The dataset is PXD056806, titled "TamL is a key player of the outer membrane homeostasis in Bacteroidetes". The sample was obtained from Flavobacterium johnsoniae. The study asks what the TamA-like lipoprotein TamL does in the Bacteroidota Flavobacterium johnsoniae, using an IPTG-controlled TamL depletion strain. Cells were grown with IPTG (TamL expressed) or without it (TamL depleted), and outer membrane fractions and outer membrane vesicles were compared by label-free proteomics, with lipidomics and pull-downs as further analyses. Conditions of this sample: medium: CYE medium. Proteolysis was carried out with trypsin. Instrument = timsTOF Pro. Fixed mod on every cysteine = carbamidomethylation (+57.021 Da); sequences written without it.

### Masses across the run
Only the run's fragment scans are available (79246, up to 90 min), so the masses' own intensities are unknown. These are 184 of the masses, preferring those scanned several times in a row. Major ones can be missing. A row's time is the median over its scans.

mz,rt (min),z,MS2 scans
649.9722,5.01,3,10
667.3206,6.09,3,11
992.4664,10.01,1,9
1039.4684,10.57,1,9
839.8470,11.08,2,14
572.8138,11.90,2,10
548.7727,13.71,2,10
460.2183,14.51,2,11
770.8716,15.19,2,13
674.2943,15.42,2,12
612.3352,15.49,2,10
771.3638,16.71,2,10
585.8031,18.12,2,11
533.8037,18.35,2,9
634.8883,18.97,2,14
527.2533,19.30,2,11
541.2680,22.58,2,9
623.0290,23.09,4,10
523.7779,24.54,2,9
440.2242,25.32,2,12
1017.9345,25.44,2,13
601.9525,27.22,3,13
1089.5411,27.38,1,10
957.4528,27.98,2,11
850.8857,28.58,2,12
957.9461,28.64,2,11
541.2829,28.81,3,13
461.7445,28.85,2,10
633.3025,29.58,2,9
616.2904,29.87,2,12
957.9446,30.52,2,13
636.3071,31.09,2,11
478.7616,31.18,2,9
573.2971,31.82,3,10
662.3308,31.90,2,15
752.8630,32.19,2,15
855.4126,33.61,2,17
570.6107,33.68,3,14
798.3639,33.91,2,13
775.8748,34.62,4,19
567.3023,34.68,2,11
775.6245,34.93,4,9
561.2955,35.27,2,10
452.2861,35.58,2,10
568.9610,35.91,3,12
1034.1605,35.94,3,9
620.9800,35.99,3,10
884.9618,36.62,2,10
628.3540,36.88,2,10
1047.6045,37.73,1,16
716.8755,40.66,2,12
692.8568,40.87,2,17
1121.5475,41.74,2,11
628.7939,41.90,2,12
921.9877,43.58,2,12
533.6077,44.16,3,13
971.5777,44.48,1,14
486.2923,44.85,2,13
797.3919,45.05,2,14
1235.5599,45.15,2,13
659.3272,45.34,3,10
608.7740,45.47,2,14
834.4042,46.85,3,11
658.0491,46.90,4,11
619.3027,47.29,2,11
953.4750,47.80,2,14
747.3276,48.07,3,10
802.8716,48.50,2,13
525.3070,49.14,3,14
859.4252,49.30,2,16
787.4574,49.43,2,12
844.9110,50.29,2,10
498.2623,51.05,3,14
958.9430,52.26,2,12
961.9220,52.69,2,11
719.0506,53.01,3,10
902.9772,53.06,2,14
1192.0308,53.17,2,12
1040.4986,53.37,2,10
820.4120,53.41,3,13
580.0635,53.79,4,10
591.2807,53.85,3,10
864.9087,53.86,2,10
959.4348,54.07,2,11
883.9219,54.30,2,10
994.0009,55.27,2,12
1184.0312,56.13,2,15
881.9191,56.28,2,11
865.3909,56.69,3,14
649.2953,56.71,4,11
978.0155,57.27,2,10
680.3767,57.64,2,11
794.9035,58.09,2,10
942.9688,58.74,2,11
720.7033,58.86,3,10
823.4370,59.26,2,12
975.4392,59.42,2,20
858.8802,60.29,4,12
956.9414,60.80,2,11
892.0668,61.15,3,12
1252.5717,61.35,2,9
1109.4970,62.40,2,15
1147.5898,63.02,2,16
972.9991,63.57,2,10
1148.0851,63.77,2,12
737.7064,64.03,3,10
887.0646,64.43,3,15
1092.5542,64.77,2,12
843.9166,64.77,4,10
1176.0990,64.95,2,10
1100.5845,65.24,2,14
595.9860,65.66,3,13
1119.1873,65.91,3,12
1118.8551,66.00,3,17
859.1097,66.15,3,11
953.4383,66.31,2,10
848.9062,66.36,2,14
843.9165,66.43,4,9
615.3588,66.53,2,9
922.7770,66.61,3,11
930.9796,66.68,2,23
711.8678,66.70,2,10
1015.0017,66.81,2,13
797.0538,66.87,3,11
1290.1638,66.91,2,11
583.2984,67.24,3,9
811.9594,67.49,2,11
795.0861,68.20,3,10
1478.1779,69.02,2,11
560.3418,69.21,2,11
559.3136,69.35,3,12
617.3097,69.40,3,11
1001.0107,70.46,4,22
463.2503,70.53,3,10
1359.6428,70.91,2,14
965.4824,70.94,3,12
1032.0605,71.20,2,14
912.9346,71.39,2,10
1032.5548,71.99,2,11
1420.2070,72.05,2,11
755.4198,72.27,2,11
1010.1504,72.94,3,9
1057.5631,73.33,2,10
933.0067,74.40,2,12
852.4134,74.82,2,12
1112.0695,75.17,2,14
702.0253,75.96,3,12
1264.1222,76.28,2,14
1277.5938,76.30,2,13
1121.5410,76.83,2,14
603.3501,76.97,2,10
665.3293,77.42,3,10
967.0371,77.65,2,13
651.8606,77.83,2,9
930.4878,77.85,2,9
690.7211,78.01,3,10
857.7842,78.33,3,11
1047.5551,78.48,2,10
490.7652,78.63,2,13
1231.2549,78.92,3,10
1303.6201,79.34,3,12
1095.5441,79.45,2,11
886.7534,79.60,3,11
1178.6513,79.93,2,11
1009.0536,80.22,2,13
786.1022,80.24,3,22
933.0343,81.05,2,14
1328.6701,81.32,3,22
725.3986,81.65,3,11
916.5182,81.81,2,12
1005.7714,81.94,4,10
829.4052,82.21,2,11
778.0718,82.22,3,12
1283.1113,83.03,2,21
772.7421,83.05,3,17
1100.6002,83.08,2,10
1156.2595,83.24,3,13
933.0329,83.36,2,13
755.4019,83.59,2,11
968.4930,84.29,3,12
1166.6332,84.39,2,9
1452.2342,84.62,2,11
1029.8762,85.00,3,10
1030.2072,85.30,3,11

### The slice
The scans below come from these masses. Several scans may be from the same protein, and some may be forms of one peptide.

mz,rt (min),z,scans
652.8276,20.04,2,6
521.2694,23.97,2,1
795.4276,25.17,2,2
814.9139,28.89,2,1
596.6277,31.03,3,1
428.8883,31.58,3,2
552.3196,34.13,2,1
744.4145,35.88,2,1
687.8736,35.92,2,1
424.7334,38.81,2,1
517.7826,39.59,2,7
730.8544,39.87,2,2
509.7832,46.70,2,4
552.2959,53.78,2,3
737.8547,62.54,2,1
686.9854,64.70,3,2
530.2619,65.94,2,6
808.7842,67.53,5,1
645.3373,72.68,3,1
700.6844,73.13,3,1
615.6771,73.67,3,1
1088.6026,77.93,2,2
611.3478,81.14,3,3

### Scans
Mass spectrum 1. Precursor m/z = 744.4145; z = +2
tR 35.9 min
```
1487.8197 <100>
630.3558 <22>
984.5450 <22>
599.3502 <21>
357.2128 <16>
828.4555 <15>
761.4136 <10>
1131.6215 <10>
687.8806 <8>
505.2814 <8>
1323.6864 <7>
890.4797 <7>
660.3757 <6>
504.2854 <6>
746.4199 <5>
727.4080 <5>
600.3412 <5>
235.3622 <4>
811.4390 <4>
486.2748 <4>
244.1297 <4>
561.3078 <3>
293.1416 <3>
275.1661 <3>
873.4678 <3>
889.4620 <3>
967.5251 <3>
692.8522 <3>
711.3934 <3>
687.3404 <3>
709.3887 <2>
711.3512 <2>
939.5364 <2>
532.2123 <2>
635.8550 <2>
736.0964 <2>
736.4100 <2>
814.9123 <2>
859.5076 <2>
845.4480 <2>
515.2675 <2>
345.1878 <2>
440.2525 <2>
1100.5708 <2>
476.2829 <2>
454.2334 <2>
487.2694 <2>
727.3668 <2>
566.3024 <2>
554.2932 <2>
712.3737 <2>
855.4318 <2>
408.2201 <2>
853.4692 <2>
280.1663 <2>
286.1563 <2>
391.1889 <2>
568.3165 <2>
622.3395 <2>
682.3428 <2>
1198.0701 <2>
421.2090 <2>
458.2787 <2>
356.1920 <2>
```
Likeliest peptide: IDKFGVTQPNIQK
Match probability: 99%
Source protein: Multifunctional fusion protein (secDF, Q5I6C2)
Assigned peaks: {"275.1661": "y(2)", "599.3502": "y(5)", "727.4080": "y(6)", "828.4555": "y(7)", "984.5450": "y(9)", "1131.6215": "y(10)", "566.3024": "y(10)^2", "630.3558": "y(11)^2", "687.8806": "y(12)^2", "357.2128": "b(3)", "504.2854": "b(4)", "561.3078": "b(5)", "660.3757": "b(6)", "761.4136": "b(7)", "889.4620": "b(8)", "1100.5708": "b(10)", "811.4390": "y(7)-NH3", "967.5251": "y(9)-NH3", "486.2748": "b(4)-H2O", "1323.6864": "b(12)-H2O", "476.2829": "a(4)", "1487.8197": "prec", "244.1297": "int(DK)", "356.1920": "int(NIQ)"}

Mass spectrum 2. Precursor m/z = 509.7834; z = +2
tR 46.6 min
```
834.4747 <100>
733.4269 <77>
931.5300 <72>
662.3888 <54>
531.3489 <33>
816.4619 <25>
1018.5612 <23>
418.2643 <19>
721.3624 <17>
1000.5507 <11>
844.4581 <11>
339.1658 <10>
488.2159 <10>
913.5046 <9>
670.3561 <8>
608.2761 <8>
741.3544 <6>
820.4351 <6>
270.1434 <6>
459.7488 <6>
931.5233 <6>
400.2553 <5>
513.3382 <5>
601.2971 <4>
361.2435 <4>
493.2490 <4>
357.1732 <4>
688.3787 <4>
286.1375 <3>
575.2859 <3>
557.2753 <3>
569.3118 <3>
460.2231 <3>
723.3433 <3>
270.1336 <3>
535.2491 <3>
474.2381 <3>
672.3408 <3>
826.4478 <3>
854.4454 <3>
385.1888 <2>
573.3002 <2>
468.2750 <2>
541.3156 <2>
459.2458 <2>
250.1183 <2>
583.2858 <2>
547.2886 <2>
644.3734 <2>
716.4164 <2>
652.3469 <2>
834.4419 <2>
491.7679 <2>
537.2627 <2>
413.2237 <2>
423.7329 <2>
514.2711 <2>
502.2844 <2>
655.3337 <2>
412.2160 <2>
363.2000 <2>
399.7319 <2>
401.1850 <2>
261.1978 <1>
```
Likeliest peptide: SPTAMLGTIK
Match probability: 99%
Source protein: Lipid/polyisoprenoid-binding YceI-like domain-containing protein (Fjoh_1780, A5FJ04)
Assigned peaks: {"361.2435": "y(3)", "418.2643": "y(4)", "531.3489": "y(5)", "662.3888": "y(6)", "733.4269": "y(7)", "834.4747": "y(8)", "931.5300": "y(9)", "286.1375": "b(3)", "357.1732": "b(4)", "488.2159": "b(5)", "601.2971": "b(6)", "400.2553": "y(4)-H2O", "513.3382": "y(5)-H2O", "644.3734": "y(6)-H2O", "816.4619": "y(8)-H2O", "913.5046": "y(9)-H2O", "339.1658": "b(4)-H2O", "583.2858": "b(6)-H2O", "741.3544": "b(8)-H2O", "854.4454": "b(9)-H2O", "460.2231": "a(5)", "1018.5612": "prec", "270.1434": "int(PTA)", "401.1850": "int(PTAM)", "514.2711": "int(PTAML)"}

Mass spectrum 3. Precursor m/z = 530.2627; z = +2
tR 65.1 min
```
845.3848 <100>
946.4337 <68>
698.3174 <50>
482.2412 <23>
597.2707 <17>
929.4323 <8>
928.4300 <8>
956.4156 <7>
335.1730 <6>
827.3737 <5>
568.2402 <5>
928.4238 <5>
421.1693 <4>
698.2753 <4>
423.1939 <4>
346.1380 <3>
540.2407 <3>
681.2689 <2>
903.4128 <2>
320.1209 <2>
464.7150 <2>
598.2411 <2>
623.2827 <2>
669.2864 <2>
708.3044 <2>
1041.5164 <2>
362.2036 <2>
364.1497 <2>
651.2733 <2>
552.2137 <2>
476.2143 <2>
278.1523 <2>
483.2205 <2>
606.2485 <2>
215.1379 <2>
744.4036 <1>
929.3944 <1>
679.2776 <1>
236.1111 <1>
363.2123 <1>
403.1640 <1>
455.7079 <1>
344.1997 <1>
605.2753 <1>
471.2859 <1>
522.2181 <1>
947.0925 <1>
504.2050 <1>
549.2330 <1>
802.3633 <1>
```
Likeliest peptide: ITFTDFGMK
Match probability: 99%
Source protein: Lipid/polyisoprenoid-binding YceI-like domain-containing protein (Fjoh_1780, A5FJ04)
Assigned peaks: {"278.1523": "y(2)", "335.1730": "y(3)", "482.2412": "y(4)", "597.2707": "y(5)", "698.3174": "y(6)", "845.3848": "y(7)", "423.1939": "y(7)^2", "946.4337": "y(8)", "215.1379": "b(2)", "362.2036": "b(3)", "827.3737": "y(7)-H2O", "928.4238": "y(8)-H2O", "929.3944": "y(8)-NH3", "464.7150": "y(8)-H2O^2", "344.1997": "b(3)-H2O", "320.1209": "int(DFG)", "346.1380": "int(FTD-H2O)", "364.1497": "int(FTD)", "421.1693": "int(TDFG)"}

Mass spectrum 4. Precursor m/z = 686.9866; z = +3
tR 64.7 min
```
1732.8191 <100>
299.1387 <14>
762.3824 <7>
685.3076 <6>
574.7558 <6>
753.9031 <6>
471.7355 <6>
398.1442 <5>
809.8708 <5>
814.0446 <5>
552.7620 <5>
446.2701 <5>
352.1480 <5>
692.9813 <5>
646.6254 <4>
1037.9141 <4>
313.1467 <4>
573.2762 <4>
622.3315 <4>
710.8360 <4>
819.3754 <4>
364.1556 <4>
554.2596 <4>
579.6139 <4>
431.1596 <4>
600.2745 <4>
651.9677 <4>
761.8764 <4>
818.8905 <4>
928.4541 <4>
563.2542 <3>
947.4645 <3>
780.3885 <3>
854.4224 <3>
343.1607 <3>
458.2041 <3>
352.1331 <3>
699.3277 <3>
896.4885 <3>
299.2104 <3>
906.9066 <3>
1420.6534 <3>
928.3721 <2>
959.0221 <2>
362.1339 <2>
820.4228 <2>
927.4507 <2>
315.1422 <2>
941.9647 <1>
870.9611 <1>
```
Likeliest peptide: YYPNTSYDKFINSFDGK
Match probability: 90%
Source protein: Multifunctional fusion protein (secDF, Q5I6C2)
Assigned peaks: {"780.3885": "y(7)", "927.4507": "y(8)", "1420.6534": "y(12)", "710.8360": "y(12)^2", "1732.8191": "y(15)", "762.3824": "y(7)-H2O", "809.8708": "y(14)-NH3^2", "299.1387": "a(2)", "313.1467": "int(PNT)", "352.1480": "int(TSY)", "554.2596": "int(YDKF)"}

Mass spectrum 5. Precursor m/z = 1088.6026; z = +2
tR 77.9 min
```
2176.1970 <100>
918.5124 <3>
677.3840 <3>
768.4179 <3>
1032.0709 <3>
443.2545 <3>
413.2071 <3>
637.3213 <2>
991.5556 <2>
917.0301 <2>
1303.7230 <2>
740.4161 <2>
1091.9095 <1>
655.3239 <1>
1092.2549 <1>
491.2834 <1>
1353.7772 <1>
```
Likeliest peptide: LTEIESLSVTLLAESVKSEK
Match probability: 90%
Source protein: Lipid/polyisoprenoid-binding YceI-like domain-containing protein (Fjoh_1780, A5FJ04)
Assigned peaks: {"491.2834": "y(4)", "677.3840": "y(6)", "1303.7230": "y(12)", "917.0301": "y(17)^2", "1032.0709": "y(19)^2", "655.3239": "b(6)-H2O", "768.4179": "b(7)-H2O", "2176.1970": "prec"}

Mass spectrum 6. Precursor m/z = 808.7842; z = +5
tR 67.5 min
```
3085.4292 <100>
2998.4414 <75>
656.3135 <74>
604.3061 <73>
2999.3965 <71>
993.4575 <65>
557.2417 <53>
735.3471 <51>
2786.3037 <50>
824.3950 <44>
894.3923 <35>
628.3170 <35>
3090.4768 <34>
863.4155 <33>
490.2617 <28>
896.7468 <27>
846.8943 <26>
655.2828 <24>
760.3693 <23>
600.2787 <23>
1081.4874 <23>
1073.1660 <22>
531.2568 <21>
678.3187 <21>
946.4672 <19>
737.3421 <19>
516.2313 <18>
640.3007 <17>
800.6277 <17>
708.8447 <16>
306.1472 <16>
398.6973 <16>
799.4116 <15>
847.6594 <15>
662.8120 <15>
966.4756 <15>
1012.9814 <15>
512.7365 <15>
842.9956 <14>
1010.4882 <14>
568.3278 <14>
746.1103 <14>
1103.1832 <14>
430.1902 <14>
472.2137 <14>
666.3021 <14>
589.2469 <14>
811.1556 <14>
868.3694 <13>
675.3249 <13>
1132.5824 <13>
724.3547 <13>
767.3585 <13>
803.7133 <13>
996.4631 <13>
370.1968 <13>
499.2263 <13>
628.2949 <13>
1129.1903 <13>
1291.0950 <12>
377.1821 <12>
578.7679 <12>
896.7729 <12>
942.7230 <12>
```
Likeliest peptide: GNRDNVPAMSGGVVTDAKDTFDQMGKPAVSMQMNSQGAK
Match probability: 90%
Source protein: Multifunctional fusion protein (secDF, Q5I6C2)
Assigned peaks: {"490.2617": "y(5)", "604.3061": "y(6)", "735.3471": "y(7)", "863.4155": "y(8)", "1081.4874": "y(10)", "2998.4414": "y(29)", "3085.4292": "y(30)", "557.2417": "b(5)", "656.3135": "b(6)", "377.1821": "b(7)^2", "824.3950": "b(8)", "578.7679": "b(12)^2", "628.2949": "b(13)^2", "993.4575": "b(20)^2", "666.3021": "y(13)-NH3^2", "512.7365": "b(10)-H2O^2", "628.3170": "a(6)", "430.1902": "int(DAKD)"}

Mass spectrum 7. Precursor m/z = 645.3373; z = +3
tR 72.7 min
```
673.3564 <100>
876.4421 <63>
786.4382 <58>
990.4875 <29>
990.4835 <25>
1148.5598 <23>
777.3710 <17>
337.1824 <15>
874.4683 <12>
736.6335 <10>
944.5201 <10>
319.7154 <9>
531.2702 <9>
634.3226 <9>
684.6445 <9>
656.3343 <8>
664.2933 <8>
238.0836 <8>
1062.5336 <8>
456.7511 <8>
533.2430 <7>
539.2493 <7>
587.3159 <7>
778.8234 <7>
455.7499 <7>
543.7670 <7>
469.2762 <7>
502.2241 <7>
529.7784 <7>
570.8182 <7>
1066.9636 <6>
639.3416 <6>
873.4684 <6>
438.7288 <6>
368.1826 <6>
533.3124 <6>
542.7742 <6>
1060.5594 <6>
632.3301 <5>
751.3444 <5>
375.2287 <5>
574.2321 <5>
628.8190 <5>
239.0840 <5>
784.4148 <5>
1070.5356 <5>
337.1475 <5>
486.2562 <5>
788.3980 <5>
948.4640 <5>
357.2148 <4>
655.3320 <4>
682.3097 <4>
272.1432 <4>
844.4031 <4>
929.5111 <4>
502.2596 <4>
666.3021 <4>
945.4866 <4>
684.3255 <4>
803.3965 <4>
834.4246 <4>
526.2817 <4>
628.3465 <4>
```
Likeliest peptide: KGSFEDIVNASINTT[Dehydrated]LSR
Match probability: 20%
Competing matches: KGSFEDIVNASINT[Dehydrated]TLSR, 15%; KGSFEDIVNASINTTLS[Dehydrated]R, 5%
These differ only in where the modification sits.
Source protein: Multifunctional fusion protein (secDF, Q5I6C2), if the peptide is right
Assigned peaks for the first candidate: {"375.2287": "y(3)", "673.3564": "y(6)", "337.1824": "y(6)^2", "786.4382": "y(7)", "873.4684": "y(8)", "944.5201": "y(9)", "529.7784": "y(10)^2", "664.2933": "b(6)", "777.3710": "b(7)", "876.4421": "b(8)", "438.7288": "b(8)^2", "990.4875": "b(9)", "531.2702": "b(10)^2", "1148.5598": "b(11)", "656.3343": "y(6)-NH3", "639.3416": "prec-H2O^3"}

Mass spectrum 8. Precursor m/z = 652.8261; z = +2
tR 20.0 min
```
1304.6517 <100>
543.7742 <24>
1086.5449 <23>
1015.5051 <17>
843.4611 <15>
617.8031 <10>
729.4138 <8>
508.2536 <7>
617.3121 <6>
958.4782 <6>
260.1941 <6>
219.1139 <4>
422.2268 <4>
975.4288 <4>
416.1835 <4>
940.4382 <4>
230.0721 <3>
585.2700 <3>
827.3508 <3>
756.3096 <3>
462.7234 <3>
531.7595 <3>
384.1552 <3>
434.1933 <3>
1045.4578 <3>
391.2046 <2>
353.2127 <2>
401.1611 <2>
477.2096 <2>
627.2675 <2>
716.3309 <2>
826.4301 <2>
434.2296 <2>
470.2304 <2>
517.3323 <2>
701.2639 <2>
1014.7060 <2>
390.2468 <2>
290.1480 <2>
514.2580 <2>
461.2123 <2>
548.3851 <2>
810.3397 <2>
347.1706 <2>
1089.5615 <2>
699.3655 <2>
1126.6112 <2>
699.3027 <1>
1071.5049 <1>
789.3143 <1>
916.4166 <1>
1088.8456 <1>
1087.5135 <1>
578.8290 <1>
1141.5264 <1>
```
Likeliest peptide: AFAGDNPDKELK
Match probability: 99%
Source protein: Multifunctional fusion protein (secDF, Q5I6C2)
Assigned peaks: {"260.1941": "y(2)", "517.3323": "y(4)", "729.4138": "y(6)", "843.4611": "y(7)", "422.2268": "y(7)^2", "958.4782": "y(8)", "1015.5051": "y(9)", "508.2536": "y(9)^2", "1086.5449": "y(10)", "543.7742": "y(10)^2", "617.3121": "y(11)^2", "219.1139": "b(2)", "290.1480": "b(3)", "347.1706": "b(4)", "916.4166": "b(9)", "1045.4578": "b(10)", "826.4301": "y(7)-NH3", "1141.5264": "b(11)-NH3", "1304.6517": "prec"}

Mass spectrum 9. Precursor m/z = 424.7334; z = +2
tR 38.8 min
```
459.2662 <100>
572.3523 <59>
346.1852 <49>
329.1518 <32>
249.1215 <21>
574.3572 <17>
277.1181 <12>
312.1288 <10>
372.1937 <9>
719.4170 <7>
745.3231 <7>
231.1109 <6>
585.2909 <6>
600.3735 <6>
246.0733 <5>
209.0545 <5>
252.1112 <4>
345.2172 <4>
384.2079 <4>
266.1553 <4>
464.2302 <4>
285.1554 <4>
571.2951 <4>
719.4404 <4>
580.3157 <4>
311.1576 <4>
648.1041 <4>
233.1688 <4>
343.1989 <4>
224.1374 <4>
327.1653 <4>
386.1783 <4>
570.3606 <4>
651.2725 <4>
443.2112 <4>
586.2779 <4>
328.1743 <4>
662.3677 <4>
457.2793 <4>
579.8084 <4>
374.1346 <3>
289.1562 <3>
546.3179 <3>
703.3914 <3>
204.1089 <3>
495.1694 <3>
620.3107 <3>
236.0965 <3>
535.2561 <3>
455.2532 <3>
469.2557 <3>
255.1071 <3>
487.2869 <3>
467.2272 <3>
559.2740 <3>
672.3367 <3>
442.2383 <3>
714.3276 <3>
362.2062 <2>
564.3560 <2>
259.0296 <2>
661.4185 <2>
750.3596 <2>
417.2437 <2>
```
Likeliest peptide: EFIIGNR
Match probability: 99%
Source protein: Multifunctional fusion protein (secDF, Q5I6C2)
Assigned peaks: {"289.1562": "y(2)", "346.1852": "y(3)", "459.2662": "y(4)", "572.3523": "y(5)", "719.4170": "y(6)", "277.1181": "b(2)", "328.1743": "y(3)-H2O", "329.1518": "y(3)-NH3", "442.2383": "y(4)-NH3", "372.1937": "b(3)-H2O", "249.1215": "a(2)", "362.2062": "a(3)", "285.1554": "int(IGN)"}

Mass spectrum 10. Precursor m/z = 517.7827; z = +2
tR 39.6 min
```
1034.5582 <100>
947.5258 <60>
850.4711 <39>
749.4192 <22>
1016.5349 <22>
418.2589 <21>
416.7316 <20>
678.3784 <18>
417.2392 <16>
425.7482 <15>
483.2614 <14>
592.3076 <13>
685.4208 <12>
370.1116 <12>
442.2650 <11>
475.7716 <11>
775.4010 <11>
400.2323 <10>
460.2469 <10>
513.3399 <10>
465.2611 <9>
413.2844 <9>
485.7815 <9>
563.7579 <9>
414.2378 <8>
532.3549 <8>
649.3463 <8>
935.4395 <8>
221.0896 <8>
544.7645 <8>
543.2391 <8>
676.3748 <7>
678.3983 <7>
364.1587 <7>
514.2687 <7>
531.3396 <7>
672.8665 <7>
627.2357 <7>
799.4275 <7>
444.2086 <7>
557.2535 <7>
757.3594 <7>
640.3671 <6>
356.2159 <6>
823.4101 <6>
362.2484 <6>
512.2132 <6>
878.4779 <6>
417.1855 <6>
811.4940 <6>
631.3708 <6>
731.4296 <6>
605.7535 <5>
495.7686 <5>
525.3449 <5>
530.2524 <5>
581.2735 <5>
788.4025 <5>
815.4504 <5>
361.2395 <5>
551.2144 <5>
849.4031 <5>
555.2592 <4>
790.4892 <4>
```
Compared with scan 2, the neutral mass is about 16.00 Da heavier. Shared peaks include that scan's y(3), y(4) and y(5). Moved by the same mass: that scan's y(6) to 678.3784, y(7) to 749.4192, y(8) to 850.4711, y(9) to 947.5258.
Likeliest peptide: SPTAM[Oxidation]LGTIK
Match probability: 99%
Source protein: Lipid/polyisoprenoid-binding YceI-like domain-containing protein (Fjoh_1780, A5FJ04)
Assigned peaks: {"361.2395": "y(3)", "418.2589": "y(4)", "531.3396": "y(5)", "678.3784": "y(6)", "749.4192": "y(7)", "850.4711": "y(8)", "947.5258": "y(9)", "513.3399": "y(5)-H2O", "685.4208": "y(7)-CH4SO", "416.7316": "y(8)-H2O^2", "465.2611": "y(9)-H2O^2", "757.3594": "b(8)-H2O"}

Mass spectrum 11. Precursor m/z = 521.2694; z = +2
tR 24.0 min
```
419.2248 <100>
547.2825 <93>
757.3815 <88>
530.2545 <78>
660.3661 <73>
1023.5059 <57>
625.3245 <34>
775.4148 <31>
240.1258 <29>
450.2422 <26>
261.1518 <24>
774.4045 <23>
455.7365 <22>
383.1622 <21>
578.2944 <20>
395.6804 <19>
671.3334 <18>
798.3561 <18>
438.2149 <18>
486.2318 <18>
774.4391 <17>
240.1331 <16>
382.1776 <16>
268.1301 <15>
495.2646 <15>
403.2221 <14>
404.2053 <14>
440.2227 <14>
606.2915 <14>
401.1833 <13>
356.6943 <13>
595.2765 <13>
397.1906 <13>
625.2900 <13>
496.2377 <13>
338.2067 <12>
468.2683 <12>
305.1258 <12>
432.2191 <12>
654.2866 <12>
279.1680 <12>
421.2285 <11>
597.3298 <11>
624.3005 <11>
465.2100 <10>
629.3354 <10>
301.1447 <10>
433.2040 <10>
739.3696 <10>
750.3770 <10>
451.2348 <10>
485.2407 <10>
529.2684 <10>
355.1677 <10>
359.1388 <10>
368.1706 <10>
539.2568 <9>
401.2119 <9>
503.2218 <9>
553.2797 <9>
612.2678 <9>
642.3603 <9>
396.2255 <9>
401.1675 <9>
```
Likeliest peptide: D[Dehydrated]GLNLQGTNK
Match probability: 85%
Source protein: Lipid/polyisoprenoid-binding YceI-like domain-containing protein (Fjoh_1780, A5FJ04)
Assigned peaks: {"261.1518": "y(2)", "419.2248": "y(4)", "547.2825": "y(5)", "660.3661": "y(6)", "774.4045": "y(7)", "268.1301": "b(3)", "382.1776": "b(4)", "495.2646": "b(5)", "401.2119": "y(4)-H2O", "529.2684": "y(5)-H2O", "530.2545": "y(5)-NH3", "642.3603": "y(6)-H2O", "757.3815": "y(7)-NH3", "606.2915": "b(6)-NH3", "240.1331": "a(3)"}

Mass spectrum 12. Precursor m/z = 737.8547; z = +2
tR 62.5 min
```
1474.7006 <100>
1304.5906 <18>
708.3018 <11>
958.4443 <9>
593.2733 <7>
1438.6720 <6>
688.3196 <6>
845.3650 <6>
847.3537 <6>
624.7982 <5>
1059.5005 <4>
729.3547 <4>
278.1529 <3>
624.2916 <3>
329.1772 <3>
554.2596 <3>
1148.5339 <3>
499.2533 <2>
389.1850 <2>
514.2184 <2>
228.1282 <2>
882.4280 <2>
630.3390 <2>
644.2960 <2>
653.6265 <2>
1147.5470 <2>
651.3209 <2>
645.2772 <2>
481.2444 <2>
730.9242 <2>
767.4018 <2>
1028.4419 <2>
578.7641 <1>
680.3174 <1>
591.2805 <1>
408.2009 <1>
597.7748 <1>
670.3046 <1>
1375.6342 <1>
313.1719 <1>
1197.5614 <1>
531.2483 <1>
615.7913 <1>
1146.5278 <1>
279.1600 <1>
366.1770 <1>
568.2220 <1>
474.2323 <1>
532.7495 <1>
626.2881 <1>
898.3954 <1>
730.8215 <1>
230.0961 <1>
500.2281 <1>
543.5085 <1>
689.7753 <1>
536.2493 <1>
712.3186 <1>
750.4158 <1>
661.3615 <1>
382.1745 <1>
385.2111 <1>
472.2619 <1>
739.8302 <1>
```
Likeliest peptide: VAGTSTLHDWEMK
Match probability: 99%
Source protein: Lipid/polyisoprenoid-binding YceI-like domain-containing protein (Fjoh_1780, A5FJ04)
Assigned peaks: {"278.1529": "y(2)", "593.2733": "y(4)", "708.3018": "y(5)", "845.3650": "y(6)", "958.4443": "y(7)", "1059.5005": "y(8)", "1146.5278": "y(9)", "624.2916": "y(10)^2", "1304.5906": "y(11)", "1375.6342": "y(12)", "688.3196": "y(12)^2", "329.1772": "b(4)", "630.3390": "b(7)", "767.4018": "b(8)", "882.4280": "b(9)", "1197.5614": "b(11)", "389.1850": "y(3)-H2O", "644.2960": "y(11)-NH3^2", "499.2533": "b(6)-H2O", "1474.7006": "prec", "366.1770": "int(LHD)"}

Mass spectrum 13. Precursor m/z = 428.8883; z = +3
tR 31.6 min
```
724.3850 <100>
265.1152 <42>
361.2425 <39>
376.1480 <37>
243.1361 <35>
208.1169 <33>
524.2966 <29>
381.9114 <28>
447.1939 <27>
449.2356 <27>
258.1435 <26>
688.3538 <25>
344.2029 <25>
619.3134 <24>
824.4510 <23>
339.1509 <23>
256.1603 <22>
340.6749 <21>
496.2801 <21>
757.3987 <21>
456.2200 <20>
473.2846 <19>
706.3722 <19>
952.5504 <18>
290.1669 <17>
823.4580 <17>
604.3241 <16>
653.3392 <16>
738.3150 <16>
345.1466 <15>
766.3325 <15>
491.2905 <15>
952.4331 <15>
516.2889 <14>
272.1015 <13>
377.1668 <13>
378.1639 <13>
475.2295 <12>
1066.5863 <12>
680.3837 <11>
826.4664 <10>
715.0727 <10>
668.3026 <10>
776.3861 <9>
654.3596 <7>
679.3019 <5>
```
Likeliest peptide: SMDKVAYETLK
Match probability: 99%
Source protein: Lipid/polyisoprenoid-binding YceI-like domain-containing protein (Fjoh_1780, A5FJ04)
Assigned peaks: {"361.2425": "y(3)", "653.3392": "y(5)", "724.3850": "y(6)", "823.4580": "y(7)", "1066.5863": "y(9)", "706.3722": "y(6)-H2O"}

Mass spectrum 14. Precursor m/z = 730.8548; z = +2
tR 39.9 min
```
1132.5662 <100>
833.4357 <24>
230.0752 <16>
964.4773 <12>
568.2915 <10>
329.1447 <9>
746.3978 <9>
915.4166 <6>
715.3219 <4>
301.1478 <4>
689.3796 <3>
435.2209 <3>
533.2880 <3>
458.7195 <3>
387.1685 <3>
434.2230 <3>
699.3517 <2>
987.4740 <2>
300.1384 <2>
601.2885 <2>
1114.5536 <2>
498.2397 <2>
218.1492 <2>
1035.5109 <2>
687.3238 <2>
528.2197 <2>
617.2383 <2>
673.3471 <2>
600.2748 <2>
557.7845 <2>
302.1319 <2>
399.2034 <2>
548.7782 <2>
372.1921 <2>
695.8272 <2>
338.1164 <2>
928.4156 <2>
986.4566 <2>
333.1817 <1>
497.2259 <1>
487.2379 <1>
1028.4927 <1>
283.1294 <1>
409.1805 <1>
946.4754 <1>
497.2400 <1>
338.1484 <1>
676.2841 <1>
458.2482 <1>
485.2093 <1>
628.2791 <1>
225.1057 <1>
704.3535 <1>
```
Likeliest peptide: DNVPAMSGGVVTDAK
Match probability: 99%
Source protein: Multifunctional fusion protein (secDF, Q5I6C2)
Assigned peaks: {"218.1492": "y(2)", "333.1817": "y(3)", "434.2230": "y(4)", "533.2880": "y(5)", "689.3796": "y(7)", "746.3978": "y(8)", "833.4357": "y(9)", "964.4773": "y(10)", "1035.5109": "y(11)", "1132.5662": "y(12)", "673.3471": "y(14)^2", "230.0752": "b(2)", "329.1447": "b(3)", "497.2400": "b(5)", "628.2791": "b(6)", "928.4156": "b(10)", "946.4754": "y(10)-H2O", "1114.5536": "y(12)-H2O", "557.7845": "y(12)-H2O^2", "301.1478": "a(3)", "300.1384": "int(PAM)", "387.1685": "int(PAMS)", "399.2034": "int(VPAM)"}

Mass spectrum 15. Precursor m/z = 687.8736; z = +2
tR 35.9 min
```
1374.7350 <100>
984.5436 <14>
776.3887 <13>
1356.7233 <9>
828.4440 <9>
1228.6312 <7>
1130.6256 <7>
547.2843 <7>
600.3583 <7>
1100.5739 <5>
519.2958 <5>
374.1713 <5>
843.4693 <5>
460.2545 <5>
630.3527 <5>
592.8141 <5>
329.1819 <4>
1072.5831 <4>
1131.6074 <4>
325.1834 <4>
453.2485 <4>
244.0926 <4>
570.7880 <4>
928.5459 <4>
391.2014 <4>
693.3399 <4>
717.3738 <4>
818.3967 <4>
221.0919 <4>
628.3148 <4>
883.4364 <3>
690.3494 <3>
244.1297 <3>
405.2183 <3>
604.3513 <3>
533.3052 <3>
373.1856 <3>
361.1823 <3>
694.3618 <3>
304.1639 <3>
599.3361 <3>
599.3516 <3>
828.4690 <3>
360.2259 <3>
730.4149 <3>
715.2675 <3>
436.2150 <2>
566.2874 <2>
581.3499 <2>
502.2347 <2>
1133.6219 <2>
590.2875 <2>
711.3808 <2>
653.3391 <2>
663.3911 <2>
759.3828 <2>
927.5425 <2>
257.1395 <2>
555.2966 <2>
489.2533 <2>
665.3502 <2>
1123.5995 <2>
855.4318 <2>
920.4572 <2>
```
Relative to scan 1, this peptide measures about 113.08 Da lighter. Recurring here: that scan's y(5), y(7), y(9), y(10) and y(11)^2. Moved by the same mass: scan 1's b(3) to 244.1297 (b(2) here), b(4) to 391.2014 (b(3) here), b(6) to 547.2843 (b(5) here), b(8) to 776.3887 (b(7) here).
Likeliest peptide: DKFGVTQPNIQK
Match probability: 99%
Source protein: Multifunctional fusion protein (secDF, Q5I6C2)
Assigned peaks: {"599.3516": "y(5)", "828.4690": "y(7)", "927.5425": "y(8)", "984.5436": "y(9)", "1131.6074": "y(10)", "630.3527": "y(11)^2", "244.1297": "b(2)", "391.2014": "b(3)", "547.2843": "b(5)", "776.3887": "b(7)", "1100.5739": "b(10)", "1228.6312": "b(11)", "373.1856": "b(3)-H2O", "374.1713": "b(3)-NH3", "855.4318": "b(8)-H2O", "519.2958": "a(5)", "1072.5831": "a(10)", "1374.7350": "prec", "304.1639": "int(FGV)", "329.1819": "int(VTQ)", "453.2485": "int(QPNI)"}

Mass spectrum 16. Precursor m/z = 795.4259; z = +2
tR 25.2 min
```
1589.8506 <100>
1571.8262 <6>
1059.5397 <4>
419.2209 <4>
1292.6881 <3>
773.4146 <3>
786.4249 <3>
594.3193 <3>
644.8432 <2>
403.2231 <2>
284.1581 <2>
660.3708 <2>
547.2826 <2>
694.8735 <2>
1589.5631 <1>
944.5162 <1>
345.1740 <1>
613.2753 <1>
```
Relative to scan 11, this peptide measures about 548.31 Da heavier. The peaks in common include scan 11's y(4), y(5) and y(6).
Likeliest peptide: TTVTKDGLNLQGTNK
Match probability: 99%
Source protein: Lipid/polyisoprenoid-binding YceI-like domain-containing protein (Fjoh_1780, A5FJ04)
Assigned peaks: {"419.2209": "y(4)", "547.2826": "y(5)", "660.3708": "y(6)", "944.5162": "y(9)", "1059.5397": "y(10)", "594.3193": "y(11)^2", "644.8432": "y(12)^2", "403.2231": "b(4)", "345.1740": "y(3)-NH3", "284.1581": "b(3)-H2O", "786.4249": "prec-H2O^2", "1589.8506": "prec"}

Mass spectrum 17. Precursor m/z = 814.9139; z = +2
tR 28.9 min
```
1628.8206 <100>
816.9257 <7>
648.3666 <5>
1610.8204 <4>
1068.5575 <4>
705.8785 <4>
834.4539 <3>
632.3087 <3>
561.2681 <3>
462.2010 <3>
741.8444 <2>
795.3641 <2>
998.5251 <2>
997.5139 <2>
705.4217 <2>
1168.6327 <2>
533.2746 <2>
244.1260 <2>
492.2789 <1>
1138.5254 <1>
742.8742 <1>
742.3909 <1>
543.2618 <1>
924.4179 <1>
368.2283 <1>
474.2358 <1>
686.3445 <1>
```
Against scan 13, the neutral mass is about 344.17 Da heavier. Shifted by that mass: scan 13's y(3) to 705.4217 (y(6) here), y(5) to 997.5139 (y(8) here), y(6) to 1068.5575 (y(9) here).
Likeliest peptide: SMDKVAYETLKTDK
Match probability: 99%
Source protein: Lipid/polyisoprenoid-binding YceI-like domain-containing protein (Fjoh_1780, A5FJ04)
Assigned peaks: {"705.4217": "y(6)", "834.4539": "y(7)", "997.5139": "y(8)", "1068.5575": "y(9)", "648.3666": "y(11)^2", "705.8785": "y(12)^2", "462.2010": "b(4)", "561.2681": "b(5)", "632.3087": "b(6)", "795.3641": "b(7)", "924.4179": "b(8)", "1138.5254": "b(10)", "244.1260": "y(2)-H2O", "543.2618": "b(5)-H2O", "533.2746": "a(5)", "1628.8206": "prec", "474.2358": "int(MDKV)", "998.5251": "y(8) M+1"}

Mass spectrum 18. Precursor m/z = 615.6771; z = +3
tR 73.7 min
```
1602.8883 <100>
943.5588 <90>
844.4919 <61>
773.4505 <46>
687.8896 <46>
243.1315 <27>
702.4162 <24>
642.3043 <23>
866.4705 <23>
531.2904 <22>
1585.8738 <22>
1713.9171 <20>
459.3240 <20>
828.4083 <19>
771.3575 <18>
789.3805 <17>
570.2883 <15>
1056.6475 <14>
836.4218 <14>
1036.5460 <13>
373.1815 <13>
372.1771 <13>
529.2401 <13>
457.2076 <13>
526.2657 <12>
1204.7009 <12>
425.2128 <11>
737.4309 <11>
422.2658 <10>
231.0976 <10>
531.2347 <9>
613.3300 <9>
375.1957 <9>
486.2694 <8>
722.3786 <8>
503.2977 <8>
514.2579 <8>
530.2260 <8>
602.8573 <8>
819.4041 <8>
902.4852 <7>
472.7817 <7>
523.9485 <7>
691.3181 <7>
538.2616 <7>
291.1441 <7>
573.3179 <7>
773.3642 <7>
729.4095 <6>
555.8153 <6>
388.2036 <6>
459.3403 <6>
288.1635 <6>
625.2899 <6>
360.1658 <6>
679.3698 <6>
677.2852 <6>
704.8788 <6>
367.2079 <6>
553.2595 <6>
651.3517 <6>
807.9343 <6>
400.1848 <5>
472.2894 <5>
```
Likeliest peptide: IEEVGNFLVAANEALKK
Match probability: 99%
Source protein: Multifunctional fusion protein (secDF, Q5I6C2)
Assigned peaks: {"459.3240": "y(4)", "702.4162": "y(6)", "773.4505": "y(7)", "844.4919": "y(8)", "943.5588": "y(9)", "472.2894": "y(9)^2", "1056.6475": "y(10)", "687.8896": "y(13)^2", "737.4309": "y(14)^2", "1602.8883": "y(15)", "866.4705": "y(16)^2", "243.1315": "b(2)", "372.1771": "b(3)", "642.3043": "b(6)", "789.3805": "b(7)", "679.3698": "y(13)-NH3^2", "1585.8738": "y(15)-NH3", "1713.9171": "y(16)-H2O", "625.2899": "b(6)-NH3", "771.3575": "b(7)-H2O", "400.1848": "int(EVGN)"}

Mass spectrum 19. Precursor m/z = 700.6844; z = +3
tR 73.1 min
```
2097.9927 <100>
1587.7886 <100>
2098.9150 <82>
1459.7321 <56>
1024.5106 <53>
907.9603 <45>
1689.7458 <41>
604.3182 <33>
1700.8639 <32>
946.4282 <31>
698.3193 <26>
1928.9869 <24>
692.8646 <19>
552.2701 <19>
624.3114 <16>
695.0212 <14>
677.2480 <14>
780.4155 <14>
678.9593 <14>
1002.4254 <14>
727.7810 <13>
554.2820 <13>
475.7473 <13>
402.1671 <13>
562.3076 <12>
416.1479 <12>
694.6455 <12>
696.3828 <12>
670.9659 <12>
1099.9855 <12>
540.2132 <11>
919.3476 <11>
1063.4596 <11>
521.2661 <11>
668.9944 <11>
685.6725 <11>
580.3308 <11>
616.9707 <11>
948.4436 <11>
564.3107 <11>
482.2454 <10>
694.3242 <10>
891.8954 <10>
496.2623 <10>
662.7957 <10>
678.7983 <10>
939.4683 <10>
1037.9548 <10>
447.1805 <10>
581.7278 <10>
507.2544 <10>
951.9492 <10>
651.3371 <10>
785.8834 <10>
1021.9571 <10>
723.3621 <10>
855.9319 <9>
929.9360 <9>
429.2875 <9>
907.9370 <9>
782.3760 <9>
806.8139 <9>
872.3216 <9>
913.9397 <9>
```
Relative to scan 3, the neutral mass is about 1040.52 Da heavier. The peaks in common include that scan's y(4), y(6) and y(8).
Likeliest peptide: DGLNLQGTNKITFTDFGMK
Match probability: 99%
Source protein: Lipid/polyisoprenoid-binding YceI-like domain-containing protein (Fjoh_1780, A5FJ04)
Assigned peaks: {"482.2454": "y(4)", "698.3193": "y(6)", "946.4282": "y(8)", "651.3371": "y(11)^2", "1459.7321": "y(13)", "1587.7886": "y(14)", "1700.8639": "y(15)", "907.9603": "y(16)^2", "521.2661": "b(10)^2", "785.8834": "y(14)-NH3^2", "782.3760": "b(8)-NH3", "1024.5106": "b(10)-NH3", "692.8646": "b(13)-H2O^2", "695.0212": "prec-NH3^3"}

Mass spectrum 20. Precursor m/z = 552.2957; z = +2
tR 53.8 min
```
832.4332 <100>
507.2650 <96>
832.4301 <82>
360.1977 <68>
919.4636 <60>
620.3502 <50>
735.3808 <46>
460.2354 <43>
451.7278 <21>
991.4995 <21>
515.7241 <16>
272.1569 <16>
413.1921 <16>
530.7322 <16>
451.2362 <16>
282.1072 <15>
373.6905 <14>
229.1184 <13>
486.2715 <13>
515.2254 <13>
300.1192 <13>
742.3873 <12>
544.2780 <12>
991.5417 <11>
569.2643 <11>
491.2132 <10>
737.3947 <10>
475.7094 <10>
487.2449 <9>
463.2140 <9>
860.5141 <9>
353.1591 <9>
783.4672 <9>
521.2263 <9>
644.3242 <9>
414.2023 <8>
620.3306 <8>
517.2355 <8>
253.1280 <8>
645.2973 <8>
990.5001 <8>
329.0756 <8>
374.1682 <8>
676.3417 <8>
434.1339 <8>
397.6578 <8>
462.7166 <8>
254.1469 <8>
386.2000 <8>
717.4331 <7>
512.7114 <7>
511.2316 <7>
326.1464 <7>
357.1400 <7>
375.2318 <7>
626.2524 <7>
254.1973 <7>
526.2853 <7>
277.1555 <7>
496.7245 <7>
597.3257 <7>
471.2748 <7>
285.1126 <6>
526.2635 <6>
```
Likeliest peptide: LASPDIFANR
Match probability: 99%
Source protein: Multifunctional fusion protein (secDF, Q5I6C2)
Assigned peaks: {"360.1977": "y(3)", "507.2650": "y(4)", "620.3502": "y(5)", "735.3808": "y(6)", "832.4301": "y(7)", "919.4636": "y(8)", "460.2354": "y(8)^2", "990.5001": "y(9)", "272.1569": "b(3)", "597.3257": "b(6)", "451.2362": "y(8)-H2O^2", "451.7278": "y(8)-NH3^2", "487.2449": "y(9)-NH3^2", "254.1469": "b(3)-H2O", "229.1184": "int(DI)", "282.1072": "int(SPD-H2O)", "300.1192": "int(SPD)", "544.2780": "int(PDIFA)"}

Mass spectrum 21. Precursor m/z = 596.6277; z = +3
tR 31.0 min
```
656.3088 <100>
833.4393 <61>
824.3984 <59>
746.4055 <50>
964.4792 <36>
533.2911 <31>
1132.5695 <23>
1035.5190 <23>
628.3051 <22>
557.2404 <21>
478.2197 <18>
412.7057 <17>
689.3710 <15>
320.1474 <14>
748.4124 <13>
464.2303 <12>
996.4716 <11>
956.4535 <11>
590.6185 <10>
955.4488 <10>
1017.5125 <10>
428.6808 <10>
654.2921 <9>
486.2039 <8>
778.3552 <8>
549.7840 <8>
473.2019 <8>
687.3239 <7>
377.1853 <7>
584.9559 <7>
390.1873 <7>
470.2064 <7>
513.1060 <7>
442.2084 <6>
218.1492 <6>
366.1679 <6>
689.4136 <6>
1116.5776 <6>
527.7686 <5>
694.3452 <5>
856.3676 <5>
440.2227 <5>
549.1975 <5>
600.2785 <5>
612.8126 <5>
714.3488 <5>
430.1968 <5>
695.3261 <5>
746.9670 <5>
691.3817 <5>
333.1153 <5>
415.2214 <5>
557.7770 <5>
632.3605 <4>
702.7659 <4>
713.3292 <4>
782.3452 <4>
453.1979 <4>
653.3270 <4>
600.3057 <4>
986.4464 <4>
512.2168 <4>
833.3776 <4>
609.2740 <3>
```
Against scan 14, this peptide measures about 327.17 Da heavier. Recurring here: that scan's y(2), y(5), y(7), y(8), y(9), y(10), y(11) and y(12). Moved by the same mass: that scan's b(2) to 557.2404 (b(5) here), b(3) to 656.3088 (b(6) here), b(5) to 824.3984 (b(8) here), b(6) to 955.4488 (b(9) here).
Likeliest peptide: GNRDNVPAMSGGVVTDAK
Match probability: 99%
Source protein: Multifunctional fusion protein (secDF, Q5I6C2)
Assigned peaks: {"218.1492": "y(2)", "533.2911": "y(5)", "632.3605": "y(6)", "689.3710": "y(7)", "746.4055": "y(8)", "833.4393": "y(9)", "964.4792": "y(10)", "1035.5190": "y(11)", "1132.5695": "y(12)", "557.2404": "b(5)", "656.3088": "b(6)", "377.1853": "b(7)^2", "824.3984": "b(8)", "412.7057": "b(8)^2", "955.4488": "b(9)", "478.2197": "b(9)^2", "628.3051": "b(13)^2", "1017.5125": "y(11)-H2O", "557.7770": "y(12)-H2O^2", "320.1474": "b(6)-NH3^2", "590.6185": "prec-H2O^3", "415.2214": "int(VVTD)", "956.4535": "b(9) M+1"}

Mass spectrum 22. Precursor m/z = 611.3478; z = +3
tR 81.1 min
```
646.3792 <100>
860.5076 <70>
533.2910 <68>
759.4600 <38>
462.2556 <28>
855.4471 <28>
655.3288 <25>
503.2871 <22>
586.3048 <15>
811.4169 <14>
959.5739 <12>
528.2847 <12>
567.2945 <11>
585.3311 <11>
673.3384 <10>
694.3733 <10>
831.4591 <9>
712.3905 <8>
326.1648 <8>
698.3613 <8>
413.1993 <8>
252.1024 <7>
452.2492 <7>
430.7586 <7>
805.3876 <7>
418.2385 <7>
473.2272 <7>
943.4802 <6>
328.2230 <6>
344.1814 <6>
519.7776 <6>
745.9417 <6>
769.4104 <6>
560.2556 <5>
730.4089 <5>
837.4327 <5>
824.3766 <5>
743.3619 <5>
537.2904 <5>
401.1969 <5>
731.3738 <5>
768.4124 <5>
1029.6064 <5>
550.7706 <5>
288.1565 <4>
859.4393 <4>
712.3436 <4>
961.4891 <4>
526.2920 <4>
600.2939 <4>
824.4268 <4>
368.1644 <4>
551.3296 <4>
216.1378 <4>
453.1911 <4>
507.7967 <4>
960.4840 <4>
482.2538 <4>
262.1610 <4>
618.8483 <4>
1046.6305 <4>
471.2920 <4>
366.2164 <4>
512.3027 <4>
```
Likeliest peptide: LTEIESLSVTLLAESVK
Match probability: 99%
Source protein: Lipid/polyisoprenoid-binding YceI-like domain-containing protein (Fjoh_1780, A5FJ04)
Assigned peaks: {"462.2556": "y(4)", "533.2910": "y(5)", "646.3792": "y(6)", "759.4600": "y(7)", "860.5076": "y(8)", "430.7586": "y(8)^2", "959.5739": "y(9)", "344.1814": "b(3)", "586.3048": "b(5)", "673.3384": "b(6)", "471.2920": "y(9)-H2O^2", "655.3288": "b(6)-H2O", "768.4124": "b(7)-H2O", "855.4471": "b(8)-H2O", "288.1565": "int(SLS)", "328.2230": "int(TLL)", "473.2272": "int(TEIE)"}

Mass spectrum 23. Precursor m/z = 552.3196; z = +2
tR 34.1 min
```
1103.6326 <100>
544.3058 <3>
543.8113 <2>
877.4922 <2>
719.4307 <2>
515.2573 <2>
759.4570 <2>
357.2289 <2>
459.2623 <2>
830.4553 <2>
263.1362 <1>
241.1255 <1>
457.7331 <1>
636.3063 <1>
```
Likeliest peptide: VREFIIGNR
Match probability: 90%
Source protein: Multifunctional fusion protein (secDF, Q5I6C2)
Assigned peaks: {"459.2623": "y(4)", "719.4307": "y(6)", "830.4553": "y(7)-H2O", "515.2573": "b(4)-NH3", "357.2289": "a(3)", "543.8113": "prec-NH3^2", "1103.6326": "prec"}

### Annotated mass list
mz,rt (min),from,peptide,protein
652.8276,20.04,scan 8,AFAGDNPDKELK,secDF
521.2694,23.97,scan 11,D[Dehydrated]GLNLQGTNK,Lipid/polyisoprenoid-binding YceI-like domain-containing protein (A5FJ04)
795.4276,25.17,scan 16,TTVTKDGLNLQGTNK,Lipid/polyisoprenoid-binding YceI-like domain-containing protein (A5FJ04)
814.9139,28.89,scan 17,SMDKVAYETLKTDK,Lipid/polyisoprenoid-binding YceI-like domain-containing protein (A5FJ04)
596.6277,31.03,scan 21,GNRDNVPAMSGGVVTDAK,secDF
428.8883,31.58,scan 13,SMDKVAYETLK,Lipid/polyisoprenoid-binding YceI-like domain-containing protein (A5FJ04)
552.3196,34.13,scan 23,VREFIIGNR,secDF
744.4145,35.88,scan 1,IDKFGVTQPNIQK,secDF
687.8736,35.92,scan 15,DKFGVTQPNIQK,secDF
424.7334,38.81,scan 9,EFIIGNR,secDF
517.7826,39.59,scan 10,SPTAM[Oxidation]LGTIK,Lipid/polyisoprenoid-binding YceI-like domain-containing protein (A5FJ04)
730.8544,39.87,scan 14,DNVPAMSGGVVTDAK,secDF
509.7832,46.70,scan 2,SPTAMLGTIK,Lipid/polyisoprenoid-binding YceI-like domain-containing protein (A5FJ04)
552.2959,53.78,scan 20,LASPDIFANR,secDF
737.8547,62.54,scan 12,VAGTSTLHDWEMK,Lipid/polyisoprenoid-binding YceI-like domain-containing protein (A5FJ04)
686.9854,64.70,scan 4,YYPNTSYDKFINSFDGK,secDF
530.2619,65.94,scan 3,ITFTDFGMK,Lipid/polyisoprenoid-binding YceI-like domain-containing protein (A5FJ04)
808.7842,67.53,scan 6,GNRDNVPAMSGGVVTDAKDTFDQMGKPAVSMQMNSQGAK,secDF
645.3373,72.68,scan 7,KGSFEDIVNASINTT[Dehydrated]LSR (only a guess),"secDF, if the peptide is right"
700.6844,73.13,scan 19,DGLNLQGTNKITFTDFGMK,Lipid/polyisoprenoid-binding YceI-like domain-containing protein (A5FJ04)
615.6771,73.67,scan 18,IEEVGNFLVAANEALKK,secDF
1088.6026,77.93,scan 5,LTEIESLSVTLLAESVKSEK,Lipid/polyisoprenoid-binding YceI-like domain-containing protein (A5FJ04)
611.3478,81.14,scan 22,LTEIESLSVTLLAESVK,Lipid/polyisoprenoid-binding YceI-like domain-containing protein (A5FJ04)

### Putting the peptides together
- Scans 1, 4, 6, 8, 9, 14, 15, 18, 20, 21 and 23: 11 peptides of Multifunctional fusion protein (secDF, Q5I6C2). These scans cover residues 37-48, 145-154, 194-206, 244-260, 369-407, 777-793 and 897-905 of its 991 residues. Scan 7 may belong here too.
- Scans 2, 3, 5, 10, 11, 12, 13, 16, 17, 19 and 22: 10 peptides of Lipid/polyisoprenoid-binding YceI-like domain-containing protein (Fjoh_1780, A5FJ04). These scans cover residues 41-53, 70-89, 91-104 and 144-177 of its 192 residues.